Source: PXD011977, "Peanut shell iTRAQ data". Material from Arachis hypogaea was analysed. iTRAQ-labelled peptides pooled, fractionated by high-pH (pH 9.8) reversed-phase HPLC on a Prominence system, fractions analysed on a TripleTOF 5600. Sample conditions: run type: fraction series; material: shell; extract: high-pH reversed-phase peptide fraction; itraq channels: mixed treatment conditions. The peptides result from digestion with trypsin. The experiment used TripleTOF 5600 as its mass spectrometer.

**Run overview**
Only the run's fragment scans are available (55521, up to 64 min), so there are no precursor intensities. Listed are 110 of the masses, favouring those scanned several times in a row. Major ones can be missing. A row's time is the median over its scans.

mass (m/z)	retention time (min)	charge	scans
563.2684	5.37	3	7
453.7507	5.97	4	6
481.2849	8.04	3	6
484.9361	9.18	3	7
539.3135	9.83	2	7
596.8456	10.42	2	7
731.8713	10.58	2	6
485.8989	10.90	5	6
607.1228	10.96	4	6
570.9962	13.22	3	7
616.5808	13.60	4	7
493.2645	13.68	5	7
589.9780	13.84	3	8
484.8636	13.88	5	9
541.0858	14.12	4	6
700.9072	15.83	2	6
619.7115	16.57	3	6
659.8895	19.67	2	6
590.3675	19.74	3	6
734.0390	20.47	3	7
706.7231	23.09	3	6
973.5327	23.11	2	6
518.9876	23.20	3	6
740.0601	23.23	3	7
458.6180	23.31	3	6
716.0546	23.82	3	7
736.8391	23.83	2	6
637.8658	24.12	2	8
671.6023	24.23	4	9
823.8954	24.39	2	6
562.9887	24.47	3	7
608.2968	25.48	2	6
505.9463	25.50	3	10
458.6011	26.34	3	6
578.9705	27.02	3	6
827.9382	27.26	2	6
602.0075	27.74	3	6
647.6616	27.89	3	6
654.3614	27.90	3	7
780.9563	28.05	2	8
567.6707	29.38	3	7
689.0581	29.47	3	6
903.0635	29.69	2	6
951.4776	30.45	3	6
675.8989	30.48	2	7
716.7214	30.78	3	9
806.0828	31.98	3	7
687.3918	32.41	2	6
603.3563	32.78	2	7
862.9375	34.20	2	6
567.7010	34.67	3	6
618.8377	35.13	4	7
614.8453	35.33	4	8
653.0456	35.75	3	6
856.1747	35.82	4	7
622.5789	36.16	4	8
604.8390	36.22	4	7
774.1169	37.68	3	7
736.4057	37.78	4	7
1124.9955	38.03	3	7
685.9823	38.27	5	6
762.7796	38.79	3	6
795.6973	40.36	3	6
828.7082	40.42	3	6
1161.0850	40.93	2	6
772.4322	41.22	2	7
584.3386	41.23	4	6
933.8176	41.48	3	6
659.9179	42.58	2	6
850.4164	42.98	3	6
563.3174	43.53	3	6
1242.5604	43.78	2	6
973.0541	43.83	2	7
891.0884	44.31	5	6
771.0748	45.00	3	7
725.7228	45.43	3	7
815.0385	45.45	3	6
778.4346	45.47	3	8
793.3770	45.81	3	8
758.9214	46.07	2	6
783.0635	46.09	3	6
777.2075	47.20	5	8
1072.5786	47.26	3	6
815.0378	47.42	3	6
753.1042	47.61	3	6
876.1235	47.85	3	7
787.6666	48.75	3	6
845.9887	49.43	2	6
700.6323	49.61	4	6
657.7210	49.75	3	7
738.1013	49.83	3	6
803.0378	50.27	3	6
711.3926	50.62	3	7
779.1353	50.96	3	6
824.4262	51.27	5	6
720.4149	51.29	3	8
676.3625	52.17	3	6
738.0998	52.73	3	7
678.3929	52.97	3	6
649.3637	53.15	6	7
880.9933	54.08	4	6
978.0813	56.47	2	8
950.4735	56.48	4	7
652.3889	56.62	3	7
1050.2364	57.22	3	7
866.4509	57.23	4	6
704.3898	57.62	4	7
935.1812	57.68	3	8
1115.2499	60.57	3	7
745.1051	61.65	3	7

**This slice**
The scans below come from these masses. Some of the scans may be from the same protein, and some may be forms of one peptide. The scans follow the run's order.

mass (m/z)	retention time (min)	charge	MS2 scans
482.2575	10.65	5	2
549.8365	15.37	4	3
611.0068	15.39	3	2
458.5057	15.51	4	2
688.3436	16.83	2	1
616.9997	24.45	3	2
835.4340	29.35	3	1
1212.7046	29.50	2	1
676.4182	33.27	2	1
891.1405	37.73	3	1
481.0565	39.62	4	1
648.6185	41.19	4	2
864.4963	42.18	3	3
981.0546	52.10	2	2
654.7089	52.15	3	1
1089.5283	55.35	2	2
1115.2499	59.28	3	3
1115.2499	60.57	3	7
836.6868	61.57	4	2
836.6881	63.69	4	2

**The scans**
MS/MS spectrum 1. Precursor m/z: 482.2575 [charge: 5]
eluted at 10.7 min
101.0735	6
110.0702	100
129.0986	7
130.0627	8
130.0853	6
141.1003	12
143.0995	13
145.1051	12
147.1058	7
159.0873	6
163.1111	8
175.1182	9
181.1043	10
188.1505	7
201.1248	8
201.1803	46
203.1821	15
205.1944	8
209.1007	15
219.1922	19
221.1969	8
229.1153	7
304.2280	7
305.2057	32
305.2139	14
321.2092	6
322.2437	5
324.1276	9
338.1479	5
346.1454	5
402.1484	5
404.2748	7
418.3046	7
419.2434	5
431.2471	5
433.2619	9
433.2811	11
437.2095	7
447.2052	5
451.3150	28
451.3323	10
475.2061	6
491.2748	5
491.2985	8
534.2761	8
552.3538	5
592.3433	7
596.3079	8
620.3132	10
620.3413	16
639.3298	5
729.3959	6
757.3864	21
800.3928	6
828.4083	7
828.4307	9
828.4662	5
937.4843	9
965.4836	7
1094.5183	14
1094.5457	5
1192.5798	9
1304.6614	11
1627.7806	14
Fragment assignments:
m/z 451.3150: y1
m/z 491.2985: b1
m/z 620.3413: b2
m/z 757.3864: b3
m/z 828.4307: b4
m/z 965.4836: b5
m/z 1094.5457: b6
m/z 596.3079: b7 2+
m/z 1304.6614: b8
m/z 1627.7806: b11
m/z 592.3433: a2
m/z 729.3959: a3
m/z 324.1276: int. HAD
m/z 338.1479: int. EHA
m/z 437.2095: int. LHAD
m/z 475.2061: int. EHAH
m/z 110.0702: imm(H)
m/z 305.2139: cleaved tag
Candidate: [iTRAQ8plex]-WEHAHEPLHADIDTK[iTRAQ8plex] (0.99)

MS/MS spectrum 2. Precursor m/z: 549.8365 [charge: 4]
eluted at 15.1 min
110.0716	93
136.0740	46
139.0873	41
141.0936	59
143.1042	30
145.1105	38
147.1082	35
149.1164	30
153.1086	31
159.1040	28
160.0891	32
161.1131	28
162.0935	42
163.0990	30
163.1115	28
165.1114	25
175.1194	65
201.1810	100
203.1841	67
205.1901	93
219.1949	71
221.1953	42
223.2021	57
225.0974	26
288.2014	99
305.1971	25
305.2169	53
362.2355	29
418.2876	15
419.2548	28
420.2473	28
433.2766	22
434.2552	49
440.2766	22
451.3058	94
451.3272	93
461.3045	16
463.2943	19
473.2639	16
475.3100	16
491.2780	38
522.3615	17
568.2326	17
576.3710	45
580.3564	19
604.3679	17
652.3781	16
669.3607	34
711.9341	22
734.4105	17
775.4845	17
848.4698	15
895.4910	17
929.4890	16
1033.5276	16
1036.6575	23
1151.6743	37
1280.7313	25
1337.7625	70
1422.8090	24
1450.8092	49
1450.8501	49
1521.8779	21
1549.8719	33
Fragment assignments:
m/z 434.2552: b1
m/z 491.2780: b2
m/z 604.3679: b3
m/z 1036.6575: b4
m/z 1151.6743: b5
m/z 1280.7313: b6
m/z 1337.7625: b7
m/z 1450.8501: b8
m/z 473.2639: b2-H2O
m/z 576.3710: a3
Candidate: [iTRAQ8plex]-EGIK[iTRAQ8plex]DEGLVVPK[iTRAQ8plex] (0.50) or [iTRAQ8plex]-EGLK[iTRAQ8plex]DEGLVVPK[iTRAQ8plex] (0.50)

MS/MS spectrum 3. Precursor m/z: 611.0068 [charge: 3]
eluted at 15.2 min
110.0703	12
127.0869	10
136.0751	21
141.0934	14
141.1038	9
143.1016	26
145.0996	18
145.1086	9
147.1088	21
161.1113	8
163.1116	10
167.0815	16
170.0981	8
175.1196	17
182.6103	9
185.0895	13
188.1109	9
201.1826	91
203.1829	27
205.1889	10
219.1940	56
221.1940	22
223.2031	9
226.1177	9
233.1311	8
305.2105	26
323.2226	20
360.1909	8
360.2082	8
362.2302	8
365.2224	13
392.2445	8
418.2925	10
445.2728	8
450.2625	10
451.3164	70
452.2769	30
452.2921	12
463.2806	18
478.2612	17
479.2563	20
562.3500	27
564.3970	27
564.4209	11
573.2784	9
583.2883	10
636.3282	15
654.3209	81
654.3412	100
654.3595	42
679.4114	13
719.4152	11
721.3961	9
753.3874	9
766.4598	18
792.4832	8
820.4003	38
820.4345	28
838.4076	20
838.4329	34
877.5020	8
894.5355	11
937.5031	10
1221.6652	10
Fragment assignments:
m/z 451.3164: y1
m/z 564.3970: y2
m/z 766.4598: y4
m/z 894.5355: y5
m/z 452.2769: b1
m/z 654.3412: b3
m/z 838.4329: b5
m/z 937.5031: b6
m/z 877.5020: y5-NH3
m/z 636.3282: b3-H2O
m/z 820.4003: b5-H2O
m/z 305.2105: cleaved tag
Candidate: [iTRAQ8plex]-FSDPSVQSDIK[iTRAQ8plex] (0.99)

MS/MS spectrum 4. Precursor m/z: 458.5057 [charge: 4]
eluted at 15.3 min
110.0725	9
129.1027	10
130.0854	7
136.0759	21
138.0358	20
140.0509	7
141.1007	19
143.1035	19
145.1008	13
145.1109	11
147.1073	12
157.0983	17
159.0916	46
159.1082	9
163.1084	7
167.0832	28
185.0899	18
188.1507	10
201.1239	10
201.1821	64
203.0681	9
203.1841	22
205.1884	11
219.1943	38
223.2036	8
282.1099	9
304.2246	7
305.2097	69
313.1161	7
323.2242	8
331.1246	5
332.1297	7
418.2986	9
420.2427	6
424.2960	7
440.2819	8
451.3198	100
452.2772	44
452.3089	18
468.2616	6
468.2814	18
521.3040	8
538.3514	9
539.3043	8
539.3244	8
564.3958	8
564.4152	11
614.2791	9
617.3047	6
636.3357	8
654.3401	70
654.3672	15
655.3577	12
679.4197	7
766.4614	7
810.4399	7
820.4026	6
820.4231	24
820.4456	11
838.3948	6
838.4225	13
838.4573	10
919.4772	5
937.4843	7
Same neutral mass as scan 3, at another charge and at about the same time. Recurring here: that scan's b1, b3, b5, b6, y1, y2 and y4.
Fragment assignments:
m/z 451.3198: y1
m/z 564.3958: y2
m/z 679.4197: y3
m/z 766.4614: y4
m/z 452.2772: b1
m/z 539.3043: b2
m/z 654.3401: b3
m/z 838.4225: b5
m/z 937.4843: b6
m/z 521.3040: b2-H2O
m/z 636.3357: b3-H2O
m/z 820.4231: b5-H2O
m/z 919.4772: b6-H2O
m/z 331.1246: int. QSD
m/z 305.2097: cleaved tag
Candidate: [iTRAQ8plex]-FSDPSVQSDIK[iTRAQ8plex] (0.99)

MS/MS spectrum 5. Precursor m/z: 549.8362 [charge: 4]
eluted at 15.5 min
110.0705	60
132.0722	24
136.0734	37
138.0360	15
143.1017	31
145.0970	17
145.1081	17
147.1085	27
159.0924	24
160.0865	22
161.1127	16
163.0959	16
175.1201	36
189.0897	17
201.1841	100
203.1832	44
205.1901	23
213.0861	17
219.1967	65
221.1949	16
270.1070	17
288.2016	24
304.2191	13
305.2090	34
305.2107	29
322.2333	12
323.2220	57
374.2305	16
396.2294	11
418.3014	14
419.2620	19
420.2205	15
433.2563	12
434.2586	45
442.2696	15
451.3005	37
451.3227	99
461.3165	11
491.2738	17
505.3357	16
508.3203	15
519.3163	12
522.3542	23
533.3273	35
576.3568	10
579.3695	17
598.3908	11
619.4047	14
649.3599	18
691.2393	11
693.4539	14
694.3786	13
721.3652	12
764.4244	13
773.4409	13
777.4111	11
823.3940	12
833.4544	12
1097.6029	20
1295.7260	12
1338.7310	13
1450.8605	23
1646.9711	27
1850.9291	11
Fragment assignments:
m/z 451.3227: y1
m/z 434.2586: b1
m/z 491.2738: b2
m/z 576.3568: b5 2+
m/z 1450.8605: b8
Candidate: [iTRAQ8plex]-EGIK[iTRAQ8plex]DEGLVVPK[iTRAQ8plex] (0.45) or [iTRAQ8plex]-EGLK[iTRAQ8plex]DEGLVVPK[iTRAQ8plex] (0.45)

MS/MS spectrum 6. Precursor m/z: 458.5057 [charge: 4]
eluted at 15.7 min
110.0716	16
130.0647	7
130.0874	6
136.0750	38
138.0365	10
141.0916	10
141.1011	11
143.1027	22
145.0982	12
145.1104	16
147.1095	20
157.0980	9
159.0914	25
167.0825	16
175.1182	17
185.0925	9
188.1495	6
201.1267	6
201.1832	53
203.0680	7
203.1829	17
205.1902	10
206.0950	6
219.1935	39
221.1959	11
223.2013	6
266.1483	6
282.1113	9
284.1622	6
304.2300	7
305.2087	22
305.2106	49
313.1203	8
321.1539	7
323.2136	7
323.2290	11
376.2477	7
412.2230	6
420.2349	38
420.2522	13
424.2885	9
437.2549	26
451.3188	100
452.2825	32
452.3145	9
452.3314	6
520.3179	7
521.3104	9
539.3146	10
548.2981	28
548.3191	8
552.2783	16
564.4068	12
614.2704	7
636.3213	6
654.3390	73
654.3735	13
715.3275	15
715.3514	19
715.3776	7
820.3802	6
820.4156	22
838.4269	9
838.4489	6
The same precursor as scan 4 and at about the same time. Shared peaks include scan 4's b1, b2, b3, b5, y1 and y2.
Fragment assignments:
m/z 451.3188: y1
m/z 564.4068: y2
m/z 452.2825: b1
m/z 539.3146: b2
m/z 654.3390: b3
m/z 838.4269: b5
m/z 820.4156: b5-H2O
m/z 424.2885: a1
m/z 266.1483: int. PSV-H2O
m/z 284.1622: int. PSV
m/z 412.2230: int. PSVQ
Candidate: [iTRAQ8plex]-FSDPSVQSDIK[iTRAQ8plex] (0.99)

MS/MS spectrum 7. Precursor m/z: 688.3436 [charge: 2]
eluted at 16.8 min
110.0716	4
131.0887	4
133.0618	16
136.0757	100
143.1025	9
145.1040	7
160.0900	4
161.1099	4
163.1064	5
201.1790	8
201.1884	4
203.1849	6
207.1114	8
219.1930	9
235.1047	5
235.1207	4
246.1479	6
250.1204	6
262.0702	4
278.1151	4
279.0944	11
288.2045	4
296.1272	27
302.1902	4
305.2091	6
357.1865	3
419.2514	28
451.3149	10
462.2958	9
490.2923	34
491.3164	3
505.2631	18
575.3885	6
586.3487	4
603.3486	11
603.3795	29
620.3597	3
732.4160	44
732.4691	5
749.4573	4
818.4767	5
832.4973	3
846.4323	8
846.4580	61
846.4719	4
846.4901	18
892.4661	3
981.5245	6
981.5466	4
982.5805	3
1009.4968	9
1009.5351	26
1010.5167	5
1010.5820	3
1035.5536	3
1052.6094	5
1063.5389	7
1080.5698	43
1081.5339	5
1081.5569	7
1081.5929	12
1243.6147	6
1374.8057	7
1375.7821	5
Fragment assignments:
m/z 133.0618: y1
m/z 296.1272: y2
m/z 419.2514: b1
m/z 490.2923: b2
m/z 603.3795: b3
m/z 732.4160: b4
m/z 846.4580: b5
m/z 1009.5351: b6
m/z 1080.5698: b7
m/z 1243.6147: b8
m/z 278.1151: y2-H2O
m/z 279.0944: y2-NH3
m/z 586.3487: b3-NH3
m/z 1063.5389: b7-NH3
m/z 462.2958: a2
m/z 575.3885: a3
m/z 136.0757: imm(Y)
Candidate: [iTRAQ8plex]-NALENYAYN (0.99)

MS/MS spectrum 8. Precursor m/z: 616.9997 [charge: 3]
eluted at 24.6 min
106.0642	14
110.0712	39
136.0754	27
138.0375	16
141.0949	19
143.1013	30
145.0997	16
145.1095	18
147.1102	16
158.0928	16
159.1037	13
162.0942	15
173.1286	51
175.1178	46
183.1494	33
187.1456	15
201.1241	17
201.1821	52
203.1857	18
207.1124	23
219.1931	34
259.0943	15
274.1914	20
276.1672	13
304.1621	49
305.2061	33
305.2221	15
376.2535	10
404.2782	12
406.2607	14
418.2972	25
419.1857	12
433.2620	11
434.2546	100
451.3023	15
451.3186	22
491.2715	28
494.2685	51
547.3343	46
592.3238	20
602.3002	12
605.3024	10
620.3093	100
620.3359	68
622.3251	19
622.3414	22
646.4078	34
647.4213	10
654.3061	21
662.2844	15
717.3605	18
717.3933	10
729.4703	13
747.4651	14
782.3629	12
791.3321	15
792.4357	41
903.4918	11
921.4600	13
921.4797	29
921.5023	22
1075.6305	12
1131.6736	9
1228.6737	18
Fragment assignments:
m/z 175.1178: y1
m/z 276.1672: y2
m/z 494.2685: y4
m/z 622.3251: y5
m/z 792.4357: y7
m/z 921.4797: y8
m/z 1228.6737: y11
m/z 434.2546: b1
m/z 491.2715: b2
m/z 620.3093: b3
m/z 717.3605: b4
m/z 158.0928: y1-NH3
m/z 605.3024: y5-NH3
m/z 717.3933: y6-H2O
m/z 602.3002: b3-H2O
m/z 406.2607: a1
m/z 592.3238: a3
Candidate: [iTRAQ8plex]-EGEPPIEGIQFATR with an M+1 precursor (0.99)

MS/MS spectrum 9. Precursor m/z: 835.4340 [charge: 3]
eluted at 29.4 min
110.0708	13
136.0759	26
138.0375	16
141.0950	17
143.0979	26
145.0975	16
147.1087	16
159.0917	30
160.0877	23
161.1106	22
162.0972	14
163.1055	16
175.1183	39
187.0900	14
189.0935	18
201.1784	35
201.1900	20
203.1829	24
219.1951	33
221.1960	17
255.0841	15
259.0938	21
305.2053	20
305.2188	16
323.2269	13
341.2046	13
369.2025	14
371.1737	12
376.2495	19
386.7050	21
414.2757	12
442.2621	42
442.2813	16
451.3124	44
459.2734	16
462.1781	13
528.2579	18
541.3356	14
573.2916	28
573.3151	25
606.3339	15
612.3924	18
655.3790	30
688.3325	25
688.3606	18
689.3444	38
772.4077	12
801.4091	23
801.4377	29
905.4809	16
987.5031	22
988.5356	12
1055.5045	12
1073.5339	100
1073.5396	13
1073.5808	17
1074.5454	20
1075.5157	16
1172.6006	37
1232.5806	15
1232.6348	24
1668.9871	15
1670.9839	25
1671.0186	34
Fragment assignments:
m/z 175.1183: y1
m/z 459.2734: y4
m/z 573.3151: y5
m/z 688.3325: y6
m/z 801.4091: y7
m/z 987.5031: y8
m/z 1074.5454: y9
m/z 1232.5806: y11
m/z 541.3356: b2
m/z 772.4077: b4
m/z 386.7050: b4 2+
m/z 1073.5339: b7
m/z 1172.6006: b8
m/z 1055.5045: b7-H2O
m/z 528.2579: b7-H2O 2+
m/z 414.2757: a1
m/z 110.0708: imm(H)
m/z 159.0917: imm(W)
Candidate: [iTRAQ8plex]-HVAC[Carbamidomethyl]VSDVVASSWLN[Deamidated]NNAVR with an M+1 precursor (0.65) or [iTRAQ8plex]-HVAC[Carbamidomethyl]VSDVVASSWLNN[Deamidated]NAVR with an M+1 precursor (0.20)

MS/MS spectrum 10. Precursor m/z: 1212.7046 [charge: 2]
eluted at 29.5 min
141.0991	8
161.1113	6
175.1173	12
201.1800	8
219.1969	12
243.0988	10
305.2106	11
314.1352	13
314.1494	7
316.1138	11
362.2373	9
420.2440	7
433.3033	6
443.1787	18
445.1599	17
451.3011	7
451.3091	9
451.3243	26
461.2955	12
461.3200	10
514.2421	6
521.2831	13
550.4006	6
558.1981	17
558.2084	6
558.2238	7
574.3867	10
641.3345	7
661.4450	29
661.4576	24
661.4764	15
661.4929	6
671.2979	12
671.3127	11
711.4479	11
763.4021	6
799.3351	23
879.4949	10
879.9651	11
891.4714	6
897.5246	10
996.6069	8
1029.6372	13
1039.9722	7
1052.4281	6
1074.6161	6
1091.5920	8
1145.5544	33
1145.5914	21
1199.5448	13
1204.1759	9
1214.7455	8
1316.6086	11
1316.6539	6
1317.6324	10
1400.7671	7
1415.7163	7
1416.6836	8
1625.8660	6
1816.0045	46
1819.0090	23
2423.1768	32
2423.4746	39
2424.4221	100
Fragment assignments:
m/z 451.3243: y1
m/z 661.4576: y3
m/z 1029.6372: y7
m/z 362.2373: b1
m/z 461.2955: b2
m/z 574.3867: b3
m/z 711.4479: b4
m/z 897.5246: b5
m/z 996.6069: b6
m/z 433.3033: a2
m/z 1204.1759: prec-NH3 2+
Candidate: [iTRAQ8plex]-GVLHWVSQPSPGVDPLK[iTRAQ8plex] (0.99)

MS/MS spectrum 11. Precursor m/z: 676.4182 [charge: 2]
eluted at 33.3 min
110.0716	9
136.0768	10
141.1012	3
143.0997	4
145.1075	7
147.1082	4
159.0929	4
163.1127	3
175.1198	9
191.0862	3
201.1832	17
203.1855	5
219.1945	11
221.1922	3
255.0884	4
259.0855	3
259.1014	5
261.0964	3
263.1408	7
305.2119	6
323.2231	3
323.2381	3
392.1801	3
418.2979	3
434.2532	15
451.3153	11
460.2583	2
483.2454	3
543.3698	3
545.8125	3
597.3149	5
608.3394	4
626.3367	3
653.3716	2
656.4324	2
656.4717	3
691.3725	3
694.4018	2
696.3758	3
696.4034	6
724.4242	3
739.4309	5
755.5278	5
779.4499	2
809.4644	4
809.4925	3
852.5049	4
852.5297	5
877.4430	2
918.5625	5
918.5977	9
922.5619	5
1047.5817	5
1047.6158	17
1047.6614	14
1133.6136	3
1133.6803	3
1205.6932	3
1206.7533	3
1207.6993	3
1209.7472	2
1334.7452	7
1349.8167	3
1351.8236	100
Fragment assignments:
m/z 175.1198: y1
m/z 543.3698: y5
m/z 656.4324: y6
m/z 755.5278: y7
m/z 918.5625: y8
m/z 434.2532: b1
m/z 597.3149: b2
m/z 696.3758: b3
m/z 809.4644: b4
m/z 922.5619: b5
m/z 1351.8236: prec
m/z 136.0768: imm(Y)
m/z 305.2119: cleaved tag
Candidate: [iTRAQ8plex]-EYVILLAAR (0.99)

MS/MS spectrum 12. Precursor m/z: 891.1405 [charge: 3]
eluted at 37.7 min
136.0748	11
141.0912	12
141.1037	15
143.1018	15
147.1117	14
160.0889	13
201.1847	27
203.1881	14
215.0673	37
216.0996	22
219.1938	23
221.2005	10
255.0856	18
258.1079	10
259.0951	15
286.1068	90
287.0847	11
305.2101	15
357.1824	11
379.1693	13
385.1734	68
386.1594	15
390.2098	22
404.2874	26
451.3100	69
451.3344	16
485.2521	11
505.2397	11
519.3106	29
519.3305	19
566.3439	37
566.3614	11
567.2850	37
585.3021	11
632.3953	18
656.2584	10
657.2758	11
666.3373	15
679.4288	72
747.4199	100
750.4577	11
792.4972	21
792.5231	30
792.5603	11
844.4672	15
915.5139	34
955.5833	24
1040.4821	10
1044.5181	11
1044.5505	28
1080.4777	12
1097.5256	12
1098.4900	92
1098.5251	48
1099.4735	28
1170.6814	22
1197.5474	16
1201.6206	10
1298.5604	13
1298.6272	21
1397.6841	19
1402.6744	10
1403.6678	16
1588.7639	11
Fragment assignments:
m/z 451.3100: y1
m/z 566.3439: y2
m/z 679.4288: y3
m/z 792.5231: y4
m/z 955.5833: y5
m/z 1170.6814: y7
m/z 404.2874: b1
m/z 519.3106: b2
m/z 632.3953: b3
m/z 747.4199: b4
m/z 844.4672: b5
m/z 915.5139: b6
m/z 1044.5505: b7
m/z 1402.6744: b10
m/z 1588.7639: b12
m/z 656.2584: int. PAEQDD
m/z 136.0748: imm(Y)
m/z 1403.6678: b10 13C
Candidate: [iTRAQ8plex]-VDIDPAEQDDVSQYLLDK[iTRAQ8plex] (0.99)

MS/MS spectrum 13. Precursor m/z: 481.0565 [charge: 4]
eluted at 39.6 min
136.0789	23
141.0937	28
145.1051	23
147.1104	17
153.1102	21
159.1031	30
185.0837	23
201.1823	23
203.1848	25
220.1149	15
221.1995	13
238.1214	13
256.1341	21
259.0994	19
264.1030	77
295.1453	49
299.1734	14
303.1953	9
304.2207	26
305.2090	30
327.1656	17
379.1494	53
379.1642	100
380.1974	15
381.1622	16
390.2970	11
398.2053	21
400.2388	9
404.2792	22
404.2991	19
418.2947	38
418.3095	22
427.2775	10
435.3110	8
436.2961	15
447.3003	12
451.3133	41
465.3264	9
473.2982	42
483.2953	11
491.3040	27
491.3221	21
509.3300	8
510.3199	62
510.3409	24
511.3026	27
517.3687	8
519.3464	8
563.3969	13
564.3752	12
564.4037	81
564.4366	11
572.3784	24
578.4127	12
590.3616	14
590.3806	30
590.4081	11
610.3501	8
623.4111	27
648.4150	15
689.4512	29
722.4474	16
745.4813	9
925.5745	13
Fragment assignments: nothing assigned
Candidate: none found

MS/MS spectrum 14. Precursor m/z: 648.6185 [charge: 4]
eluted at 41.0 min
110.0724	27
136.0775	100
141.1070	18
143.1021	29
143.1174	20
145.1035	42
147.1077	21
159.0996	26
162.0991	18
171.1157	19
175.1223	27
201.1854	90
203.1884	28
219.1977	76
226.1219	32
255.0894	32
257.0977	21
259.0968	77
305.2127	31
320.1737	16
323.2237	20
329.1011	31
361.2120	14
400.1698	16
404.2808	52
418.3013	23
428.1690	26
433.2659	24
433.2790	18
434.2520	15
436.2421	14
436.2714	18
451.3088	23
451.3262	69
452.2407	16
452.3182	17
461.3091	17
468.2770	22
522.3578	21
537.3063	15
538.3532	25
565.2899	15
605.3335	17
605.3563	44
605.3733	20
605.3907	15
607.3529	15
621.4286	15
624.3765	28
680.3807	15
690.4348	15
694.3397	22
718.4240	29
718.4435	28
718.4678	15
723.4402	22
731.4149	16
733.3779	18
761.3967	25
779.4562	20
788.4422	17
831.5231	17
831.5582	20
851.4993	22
Fragment assignments:
m/z 451.3262: y1
m/z 538.3532: y2
m/z 788.4422: y4
m/z 404.2808: b1
m/z 605.3563: b3
m/z 718.4435: b4
m/z 831.5231: b5
m/z 136.0775: imm(Y)
m/z 305.2127: cleaved tag
Candidate: [iTRAQ8plex]-VSNIIYLDSPAGVGLSYSK[iTRAQ8plex] (0.90)

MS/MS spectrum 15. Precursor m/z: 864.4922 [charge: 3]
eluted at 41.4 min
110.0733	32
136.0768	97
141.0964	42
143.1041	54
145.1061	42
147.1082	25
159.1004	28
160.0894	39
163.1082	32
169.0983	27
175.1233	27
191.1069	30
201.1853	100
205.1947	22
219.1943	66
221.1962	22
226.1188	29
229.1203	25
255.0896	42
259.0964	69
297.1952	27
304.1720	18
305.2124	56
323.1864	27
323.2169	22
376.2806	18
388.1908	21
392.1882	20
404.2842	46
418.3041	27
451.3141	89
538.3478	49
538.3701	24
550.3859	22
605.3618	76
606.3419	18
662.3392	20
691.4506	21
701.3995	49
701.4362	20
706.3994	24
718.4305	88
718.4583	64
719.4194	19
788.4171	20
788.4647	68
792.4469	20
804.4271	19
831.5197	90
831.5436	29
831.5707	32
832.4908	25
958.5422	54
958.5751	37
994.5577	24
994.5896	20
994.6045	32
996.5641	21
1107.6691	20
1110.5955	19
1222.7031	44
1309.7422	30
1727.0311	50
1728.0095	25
Same neutral mass as scan 14, in a different charge state and at about the same time. Recurring here: scan 14's b1, b3, b4, b5 and y2.
Fragment assignments:
m/z 451.3141: y1
m/z 538.3478: y2
m/z 958.5422: y6
m/z 404.2842: b1
m/z 605.3618: b3
m/z 718.4305: b4
m/z 831.5197: b5
m/z 994.5896: b6
m/z 1107.6691: b7
m/z 1222.7031: b8
m/z 1309.7422: b9
m/z 376.2806: a1
m/z 226.1188: int. PAG
m/z 136.0768: imm(Y)
m/z 305.2124: cleaved tag
Candidate: [iTRAQ8plex]-VSNIIYLDSPAGVGLSYSK[iTRAQ8plex] (0.99)

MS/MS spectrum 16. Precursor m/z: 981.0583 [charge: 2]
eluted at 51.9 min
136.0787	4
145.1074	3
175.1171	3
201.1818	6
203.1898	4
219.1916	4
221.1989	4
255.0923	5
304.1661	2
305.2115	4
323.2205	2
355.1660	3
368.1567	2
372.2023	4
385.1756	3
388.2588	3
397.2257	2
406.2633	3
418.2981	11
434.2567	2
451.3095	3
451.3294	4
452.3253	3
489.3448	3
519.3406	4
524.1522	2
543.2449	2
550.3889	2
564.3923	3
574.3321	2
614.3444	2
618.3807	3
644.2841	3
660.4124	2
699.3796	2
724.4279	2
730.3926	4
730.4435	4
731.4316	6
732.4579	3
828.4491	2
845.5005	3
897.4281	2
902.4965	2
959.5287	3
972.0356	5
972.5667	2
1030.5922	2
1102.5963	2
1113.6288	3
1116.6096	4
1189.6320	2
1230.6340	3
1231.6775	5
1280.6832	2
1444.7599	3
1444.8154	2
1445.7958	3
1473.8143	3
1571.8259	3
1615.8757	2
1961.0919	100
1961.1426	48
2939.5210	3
Fragment assignments:
m/z 175.1171: y1
m/z 574.3321: y5
m/z 1116.6096: y11
m/z 1230.6340: y12
m/z 418.2981: b1
m/z 618.3807: b3
m/z 845.5005: b5
m/z 1231.6775: b9
m/z 972.0356: prec-H2O 2+
m/z 1961.0919: prec
m/z 305.2115: cleaved tag
Candidate: [iTRAQ8plex]-IAELNSAIDGVSAQLR (0.90)

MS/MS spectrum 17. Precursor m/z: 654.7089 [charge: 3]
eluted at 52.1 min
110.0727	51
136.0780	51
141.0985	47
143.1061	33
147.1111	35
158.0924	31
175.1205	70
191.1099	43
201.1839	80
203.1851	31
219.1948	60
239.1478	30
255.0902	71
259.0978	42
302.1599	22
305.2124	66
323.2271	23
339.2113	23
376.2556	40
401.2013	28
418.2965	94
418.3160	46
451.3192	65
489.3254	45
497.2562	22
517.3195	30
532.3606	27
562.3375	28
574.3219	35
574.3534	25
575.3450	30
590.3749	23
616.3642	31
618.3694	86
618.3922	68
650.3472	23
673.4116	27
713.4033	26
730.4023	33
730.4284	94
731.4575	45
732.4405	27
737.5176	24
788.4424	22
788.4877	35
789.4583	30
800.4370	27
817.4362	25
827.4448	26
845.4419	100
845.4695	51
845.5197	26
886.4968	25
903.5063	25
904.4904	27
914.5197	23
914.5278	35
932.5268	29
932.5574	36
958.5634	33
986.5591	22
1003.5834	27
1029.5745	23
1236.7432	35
Fragment assignments:
m/z 175.1205: y1
m/z 574.3219: y5
m/z 673.4116: y6
m/z 730.4284: y7
m/z 845.4419: y8
m/z 1029.5745: y10
m/z 418.2965: b1
m/z 489.3254: b2
m/z 618.3694: b3
m/z 731.4575: b4
m/z 845.5197: b5
m/z 932.5268: b6
m/z 1003.5834: b7
m/z 158.0924: y1-NH3
m/z 713.4033: y7-NH3
m/z 827.4448: y8-H2O
m/z 914.5278: b6-H2O
m/z 986.5591: b7-NH3
m/z 590.3749: a3
m/z 305.2124: cleaved tag
Candidate: [iTRAQ8plex]-IAELNSAIDGVSAQLR with an M+1 precursor (0.99)

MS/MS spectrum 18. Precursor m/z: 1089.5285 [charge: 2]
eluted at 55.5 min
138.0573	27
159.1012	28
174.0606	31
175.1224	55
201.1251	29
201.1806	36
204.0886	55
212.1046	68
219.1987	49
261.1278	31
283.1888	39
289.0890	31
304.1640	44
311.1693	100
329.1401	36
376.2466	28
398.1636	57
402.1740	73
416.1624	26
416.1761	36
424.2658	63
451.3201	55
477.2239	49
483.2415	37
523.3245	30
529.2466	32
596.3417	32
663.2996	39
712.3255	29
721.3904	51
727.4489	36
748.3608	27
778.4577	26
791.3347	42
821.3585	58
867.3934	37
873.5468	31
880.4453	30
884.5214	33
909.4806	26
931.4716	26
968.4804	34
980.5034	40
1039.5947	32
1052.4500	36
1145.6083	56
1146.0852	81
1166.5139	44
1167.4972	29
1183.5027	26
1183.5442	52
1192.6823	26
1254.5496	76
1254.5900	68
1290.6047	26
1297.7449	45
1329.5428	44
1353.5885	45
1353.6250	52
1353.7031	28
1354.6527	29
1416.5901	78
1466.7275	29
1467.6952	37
Fragment assignments:
m/z 175.1224: y1
m/z 477.2239: y5
m/z 663.2996: y7
m/z 821.3585: y9
m/z 1183.5027: y12
m/z 1254.5496: y13
m/z 1353.6250: y14
m/z 1466.7275: y15
m/z 174.0606: b1
m/z 289.0890: b2
m/z 402.1740: b3
m/z 712.3255: b6
m/z 1166.5139: y12-NH3
m/z 880.4453: y18-NH3 2+
m/z 523.3245: int. PNVLV
Candidate: [Acetyl]-MDIPNVLVASQFSAGEGGGMR (0.99)

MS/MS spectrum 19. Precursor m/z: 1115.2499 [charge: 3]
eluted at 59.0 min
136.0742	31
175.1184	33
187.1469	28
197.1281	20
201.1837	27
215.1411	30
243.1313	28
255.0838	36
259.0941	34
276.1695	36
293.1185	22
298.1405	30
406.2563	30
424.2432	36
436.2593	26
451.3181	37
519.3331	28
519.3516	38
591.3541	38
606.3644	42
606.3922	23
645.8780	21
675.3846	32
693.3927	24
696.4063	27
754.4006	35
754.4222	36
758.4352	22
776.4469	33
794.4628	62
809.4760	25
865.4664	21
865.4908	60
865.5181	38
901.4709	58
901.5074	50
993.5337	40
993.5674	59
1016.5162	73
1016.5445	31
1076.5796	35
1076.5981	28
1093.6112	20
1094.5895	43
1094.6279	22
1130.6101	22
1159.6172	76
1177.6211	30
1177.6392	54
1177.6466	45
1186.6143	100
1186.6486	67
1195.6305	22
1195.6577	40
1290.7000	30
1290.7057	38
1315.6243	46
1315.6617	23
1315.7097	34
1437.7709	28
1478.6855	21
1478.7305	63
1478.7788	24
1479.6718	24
Fragment assignments:
m/z 175.1184: y1
m/z 276.1695: y2
m/z 591.3541: y5
m/z 754.4006: y6
m/z 901.4709: y7
m/z 1016.5162: y8
m/z 1186.6143: y10
m/z 1315.6617: y11
m/z 1478.7305: y12
m/z 406.2563: b1
m/z 519.3516: b2
m/z 606.3644: b3
m/z 794.4628: b5
m/z 865.4908: b6
m/z 993.5674: b7
m/z 1094.5895: b8
m/z 1195.6577: b9
m/z 1437.7709: b11
m/z 675.3846: b4-H2O
m/z 776.4469: b5-H2O
m/z 1076.5981: b8-H2O
m/z 1177.6392: b9-H2O
m/z 1290.7057: b10-H2O
m/z 187.1469: int. TI-CO
m/z 197.1281: int. TI-H2O
m/z 215.1411: int. TI
m/z 136.0742: imm(Y)
Candidate: [iTRAQ8plex]-TLSSTAQTTIEIDSLYEGIDFYTTITR (0.99)

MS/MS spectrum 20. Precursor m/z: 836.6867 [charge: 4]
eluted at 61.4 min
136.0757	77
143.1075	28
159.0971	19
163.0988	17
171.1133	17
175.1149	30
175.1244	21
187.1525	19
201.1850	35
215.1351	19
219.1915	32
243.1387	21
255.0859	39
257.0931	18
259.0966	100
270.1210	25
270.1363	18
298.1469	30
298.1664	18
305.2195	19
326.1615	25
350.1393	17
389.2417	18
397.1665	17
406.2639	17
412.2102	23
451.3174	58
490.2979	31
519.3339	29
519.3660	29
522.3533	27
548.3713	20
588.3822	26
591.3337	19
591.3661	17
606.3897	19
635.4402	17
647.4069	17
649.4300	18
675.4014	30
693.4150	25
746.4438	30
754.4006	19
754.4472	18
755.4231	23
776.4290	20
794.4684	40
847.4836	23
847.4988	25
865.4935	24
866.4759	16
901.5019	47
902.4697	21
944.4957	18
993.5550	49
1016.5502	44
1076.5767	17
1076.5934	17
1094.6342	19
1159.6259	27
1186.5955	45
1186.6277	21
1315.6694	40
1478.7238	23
The same neutral mass as scan 19, at another charge, but 2 min later. Shared peaks include scan 19's b1, b5, b6, b7, y6, y10, y11 and y12.
Fragment assignments:
m/z 490.2979: y4
m/z 754.4006: y6
m/z 1186.5955: y10
m/z 1315.6694: y11
m/z 1478.7238: y12
m/z 406.2639: b1
m/z 693.4150: b4
m/z 794.4684: b5
m/z 865.4935: b6
m/z 993.5550: b7
m/z 675.4014: b4-H2O
m/z 847.4836: b6-H2O
m/z 1076.5934: b8-H2O
m/z 136.0757: imm(Y)
Candidate: [iTRAQ8plex]-TLSSTAQTTIEIDSLYEGIDFYTTITR (0.90)

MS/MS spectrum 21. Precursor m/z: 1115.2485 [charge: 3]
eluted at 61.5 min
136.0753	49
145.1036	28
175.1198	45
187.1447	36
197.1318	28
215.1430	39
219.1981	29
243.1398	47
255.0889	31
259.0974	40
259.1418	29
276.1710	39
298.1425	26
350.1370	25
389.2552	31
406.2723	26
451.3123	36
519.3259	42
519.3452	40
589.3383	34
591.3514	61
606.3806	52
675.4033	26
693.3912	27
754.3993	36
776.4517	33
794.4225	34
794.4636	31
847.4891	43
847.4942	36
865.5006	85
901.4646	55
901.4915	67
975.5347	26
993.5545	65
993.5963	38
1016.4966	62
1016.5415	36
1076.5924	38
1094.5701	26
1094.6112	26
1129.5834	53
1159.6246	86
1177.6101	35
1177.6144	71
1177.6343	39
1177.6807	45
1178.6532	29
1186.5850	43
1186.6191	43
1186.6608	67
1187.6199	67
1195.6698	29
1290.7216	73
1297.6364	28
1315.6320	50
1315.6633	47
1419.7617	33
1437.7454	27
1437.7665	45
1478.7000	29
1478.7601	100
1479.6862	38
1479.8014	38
Same precursor as scan 19, but 3 min later. Shared peaks include that scan's y2, y5, y6, y7, y8, y10, y11 and y12.
Fragment assignments:
m/z 175.1198: y1
m/z 276.1710: y2
m/z 389.2552: y3
m/z 591.3514: y5
m/z 754.3993: y6
m/z 901.4646: y7
m/z 1016.4966: y8
m/z 1129.5834: y9
m/z 1186.6191: y10
m/z 1315.6633: y11
m/z 1478.7000: y12
m/z 519.3452: b2
m/z 606.3806: b3
m/z 794.4636: b5
m/z 865.5006: b6
m/z 993.5545: b7
m/z 1094.6112: b8
m/z 1195.6698: b9
m/z 1437.7665: b11
m/z 259.1418: y2-NH3
m/z 1297.6364: y11-H2O
m/z 675.4033: b4-H2O
m/z 776.4517: b5-H2O
m/z 847.4891: b6-H2O
m/z 975.5347: b7-H2O
m/z 1076.5924: b8-H2O
m/z 1177.6343: b9-H2O
m/z 1290.7216: b10-H2O
m/z 1419.7617: b11-H2O
m/z 350.1370: int. YEG
m/z 136.0753: imm(Y)
Candidate: [iTRAQ8plex]-TLSSTAQTTIEIDSLYEGIDFYTTITR (0.99)

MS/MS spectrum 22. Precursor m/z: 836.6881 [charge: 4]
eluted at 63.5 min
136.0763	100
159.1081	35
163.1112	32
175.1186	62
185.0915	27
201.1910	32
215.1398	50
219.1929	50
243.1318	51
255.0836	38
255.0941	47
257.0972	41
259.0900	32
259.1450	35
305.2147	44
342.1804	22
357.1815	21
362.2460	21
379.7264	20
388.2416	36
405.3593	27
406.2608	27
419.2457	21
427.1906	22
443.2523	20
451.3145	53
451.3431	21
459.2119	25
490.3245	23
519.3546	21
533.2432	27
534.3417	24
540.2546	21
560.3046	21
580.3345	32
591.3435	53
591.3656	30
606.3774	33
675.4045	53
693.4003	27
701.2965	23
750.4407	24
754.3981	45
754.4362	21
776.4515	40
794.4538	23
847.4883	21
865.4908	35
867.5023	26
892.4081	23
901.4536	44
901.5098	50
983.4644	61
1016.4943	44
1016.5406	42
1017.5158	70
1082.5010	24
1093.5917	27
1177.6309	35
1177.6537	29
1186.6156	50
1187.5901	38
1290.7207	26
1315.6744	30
Same neutral mass as scan 21, in a different charge state, but 2 min later. Shared peaks include scan 21's b5, b6, y1, y5, y6, y8, y10 and y11.
Fragment assignments:
m/z 175.1186: y1
m/z 591.3435: y5
m/z 754.3981: y6
m/z 1016.4943: y8
m/z 1186.6156: y10
m/z 1315.6744: y11
m/z 406.2608: b1
m/z 519.3546: b2
m/z 606.3774: b3
m/z 693.4003: b4
m/z 794.4538: b5
m/z 865.4908: b6
m/z 259.1450: y2-NH3
m/z 675.4045: b4-H2O
m/z 776.4515: b5-H2O
m/z 847.4883: b6-H2O
m/z 1177.6309: b9-H2O
m/z 1290.7207: b10-H2O
m/z 136.0763: imm(Y)
m/z 305.2147: cleaved tag
Candidate: [iTRAQ8plex]-TLSSTAQTTIEIDSLYEGIDFYTTITR (0.90)

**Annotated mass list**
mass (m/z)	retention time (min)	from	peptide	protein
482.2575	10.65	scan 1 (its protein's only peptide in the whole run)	[iTRAQ8plex]-WEHAHEPLHADIDTK[iTRAQ8plex]	a variant or close relative of Putative carbohydrate esterase (A0A444XVD5) (rests on one peptide)
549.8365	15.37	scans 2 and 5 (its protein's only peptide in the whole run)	[iTRAQ8plex]-EGIK[iTRAQ8plex]DEGLVVPK[iTRAQ8plex] (I or L uncertain)	Desiccation-related protein PCC13-62 (A0A444ZEK5) (rests on one peptide)
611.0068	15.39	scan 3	[iTRAQ8plex]-FSDPSVQSDIK[iTRAQ8plex]	a variant or close relative of Heat shock cognate 70 kDa protein (A0A445A9Y6)
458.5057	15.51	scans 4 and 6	[iTRAQ8plex]-FSDPSVQSDIK[iTRAQ8plex]	a variant or close relative of Heat shock cognate 70 kDa protein (A0A445A9Y6)
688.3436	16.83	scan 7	[iTRAQ8plex]-NALENYAYN	Heat shock cognate 70 kDa protein (A0A445A9Y6)
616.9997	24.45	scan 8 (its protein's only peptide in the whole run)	[iTRAQ8plex]-EGEPPIEGIQFATR with an M+1 precursor	galactinol--sucrose galactosyltransferase (A0A445AAQ5) (rests on one peptide)
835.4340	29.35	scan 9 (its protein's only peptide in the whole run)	[iTRAQ8plex]-HVAC[Carbamidomethyl]VSDVVASSWLN[Deamidated]NNAVR with an M+1 precursor (uncertain)	Carboxypeptidase (A0A444ZR06) (rests on one peptide)
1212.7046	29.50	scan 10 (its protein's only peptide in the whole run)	[iTRAQ8plex]-GVLHWVSQPSPGVDPLK[iTRAQ8plex]	glutamine--tRNA ligase (A0A444XUY1) (rests on one peptide)
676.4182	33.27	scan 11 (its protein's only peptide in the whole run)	[iTRAQ8plex]-EYVILLAAR	Plasma membrane ATPase (A0A444YUK8) (rests on one peptide)
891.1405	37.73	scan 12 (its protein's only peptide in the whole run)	[iTRAQ8plex]-VDIDPAEQDDVSQYLLDK[iTRAQ8plex]	alpha,alpha-trehalose-phosphate synthase (UDP-forming) (A0A445DZI3) (rests on one peptide)
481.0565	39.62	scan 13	unassigned	-
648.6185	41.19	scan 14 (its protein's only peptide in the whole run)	[iTRAQ8plex]-VSNIIYLDSPAGVGLSYSK[iTRAQ8plex]	Carboxypeptidase (A0A444ZR06) (rests on one peptide)
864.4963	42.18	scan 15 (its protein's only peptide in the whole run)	[iTRAQ8plex]-VSNIIYLDSPAGVGLSYSK[iTRAQ8plex]	Carboxypeptidase (A0A444ZR06) (rests on one peptide)
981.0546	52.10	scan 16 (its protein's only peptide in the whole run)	[iTRAQ8plex]-IAELNSAIDGVSAQLR	Uncharacterized protein (A0A444WUZ7) (rests on one peptide)
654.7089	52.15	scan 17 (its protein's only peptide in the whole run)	[iTRAQ8plex]-IAELNSAIDGVSAQLR with an M+1 precursor	Uncharacterized protein (A0A444WUZ7) (rests on one peptide)
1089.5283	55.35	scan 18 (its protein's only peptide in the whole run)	[Acetyl]-MDIPNVLVASQFSAGEGGGMR	Uncharacterized protein (A0A445DRF1) (rests on one peptide)
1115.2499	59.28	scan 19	[iTRAQ8plex]-TLSSTAQTTIEIDSLYEGIDFYTTITR	Heat shock cognate 70 kDa protein (A0A445A9Y6)
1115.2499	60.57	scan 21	[iTRAQ8plex]-TLSSTAQTTIEIDSLYEGIDFYTTITR	Heat shock cognate 70 kDa protein (A0A445A9Y6)
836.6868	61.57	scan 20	[iTRAQ8plex]-TLSSTAQTTIEIDSLYEGIDFYTTITR	Heat shock cognate 70 kDa protein (A0A445A9Y6)
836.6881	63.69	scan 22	[iTRAQ8plex]-TLSSTAQTTIEIDSLYEGIDFYTTITR	Heat shock cognate 70 kDa protein (A0A445A9Y6)

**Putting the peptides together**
- Scans 3, 4, 6, 7, 19, 20, 21 and 22: 3 peptides of Heat shock cognate 70 kDa protein (Ahy_B03g068396, A0A445A9Y6) or of its close relatives.
- Scans 9, 14 and 15: 2 peptides of Carboxypeptidase (Ahy_B04g073665, A0A444ZR06). These scans cover residues 131-149 and 340-359 of its 487 residues.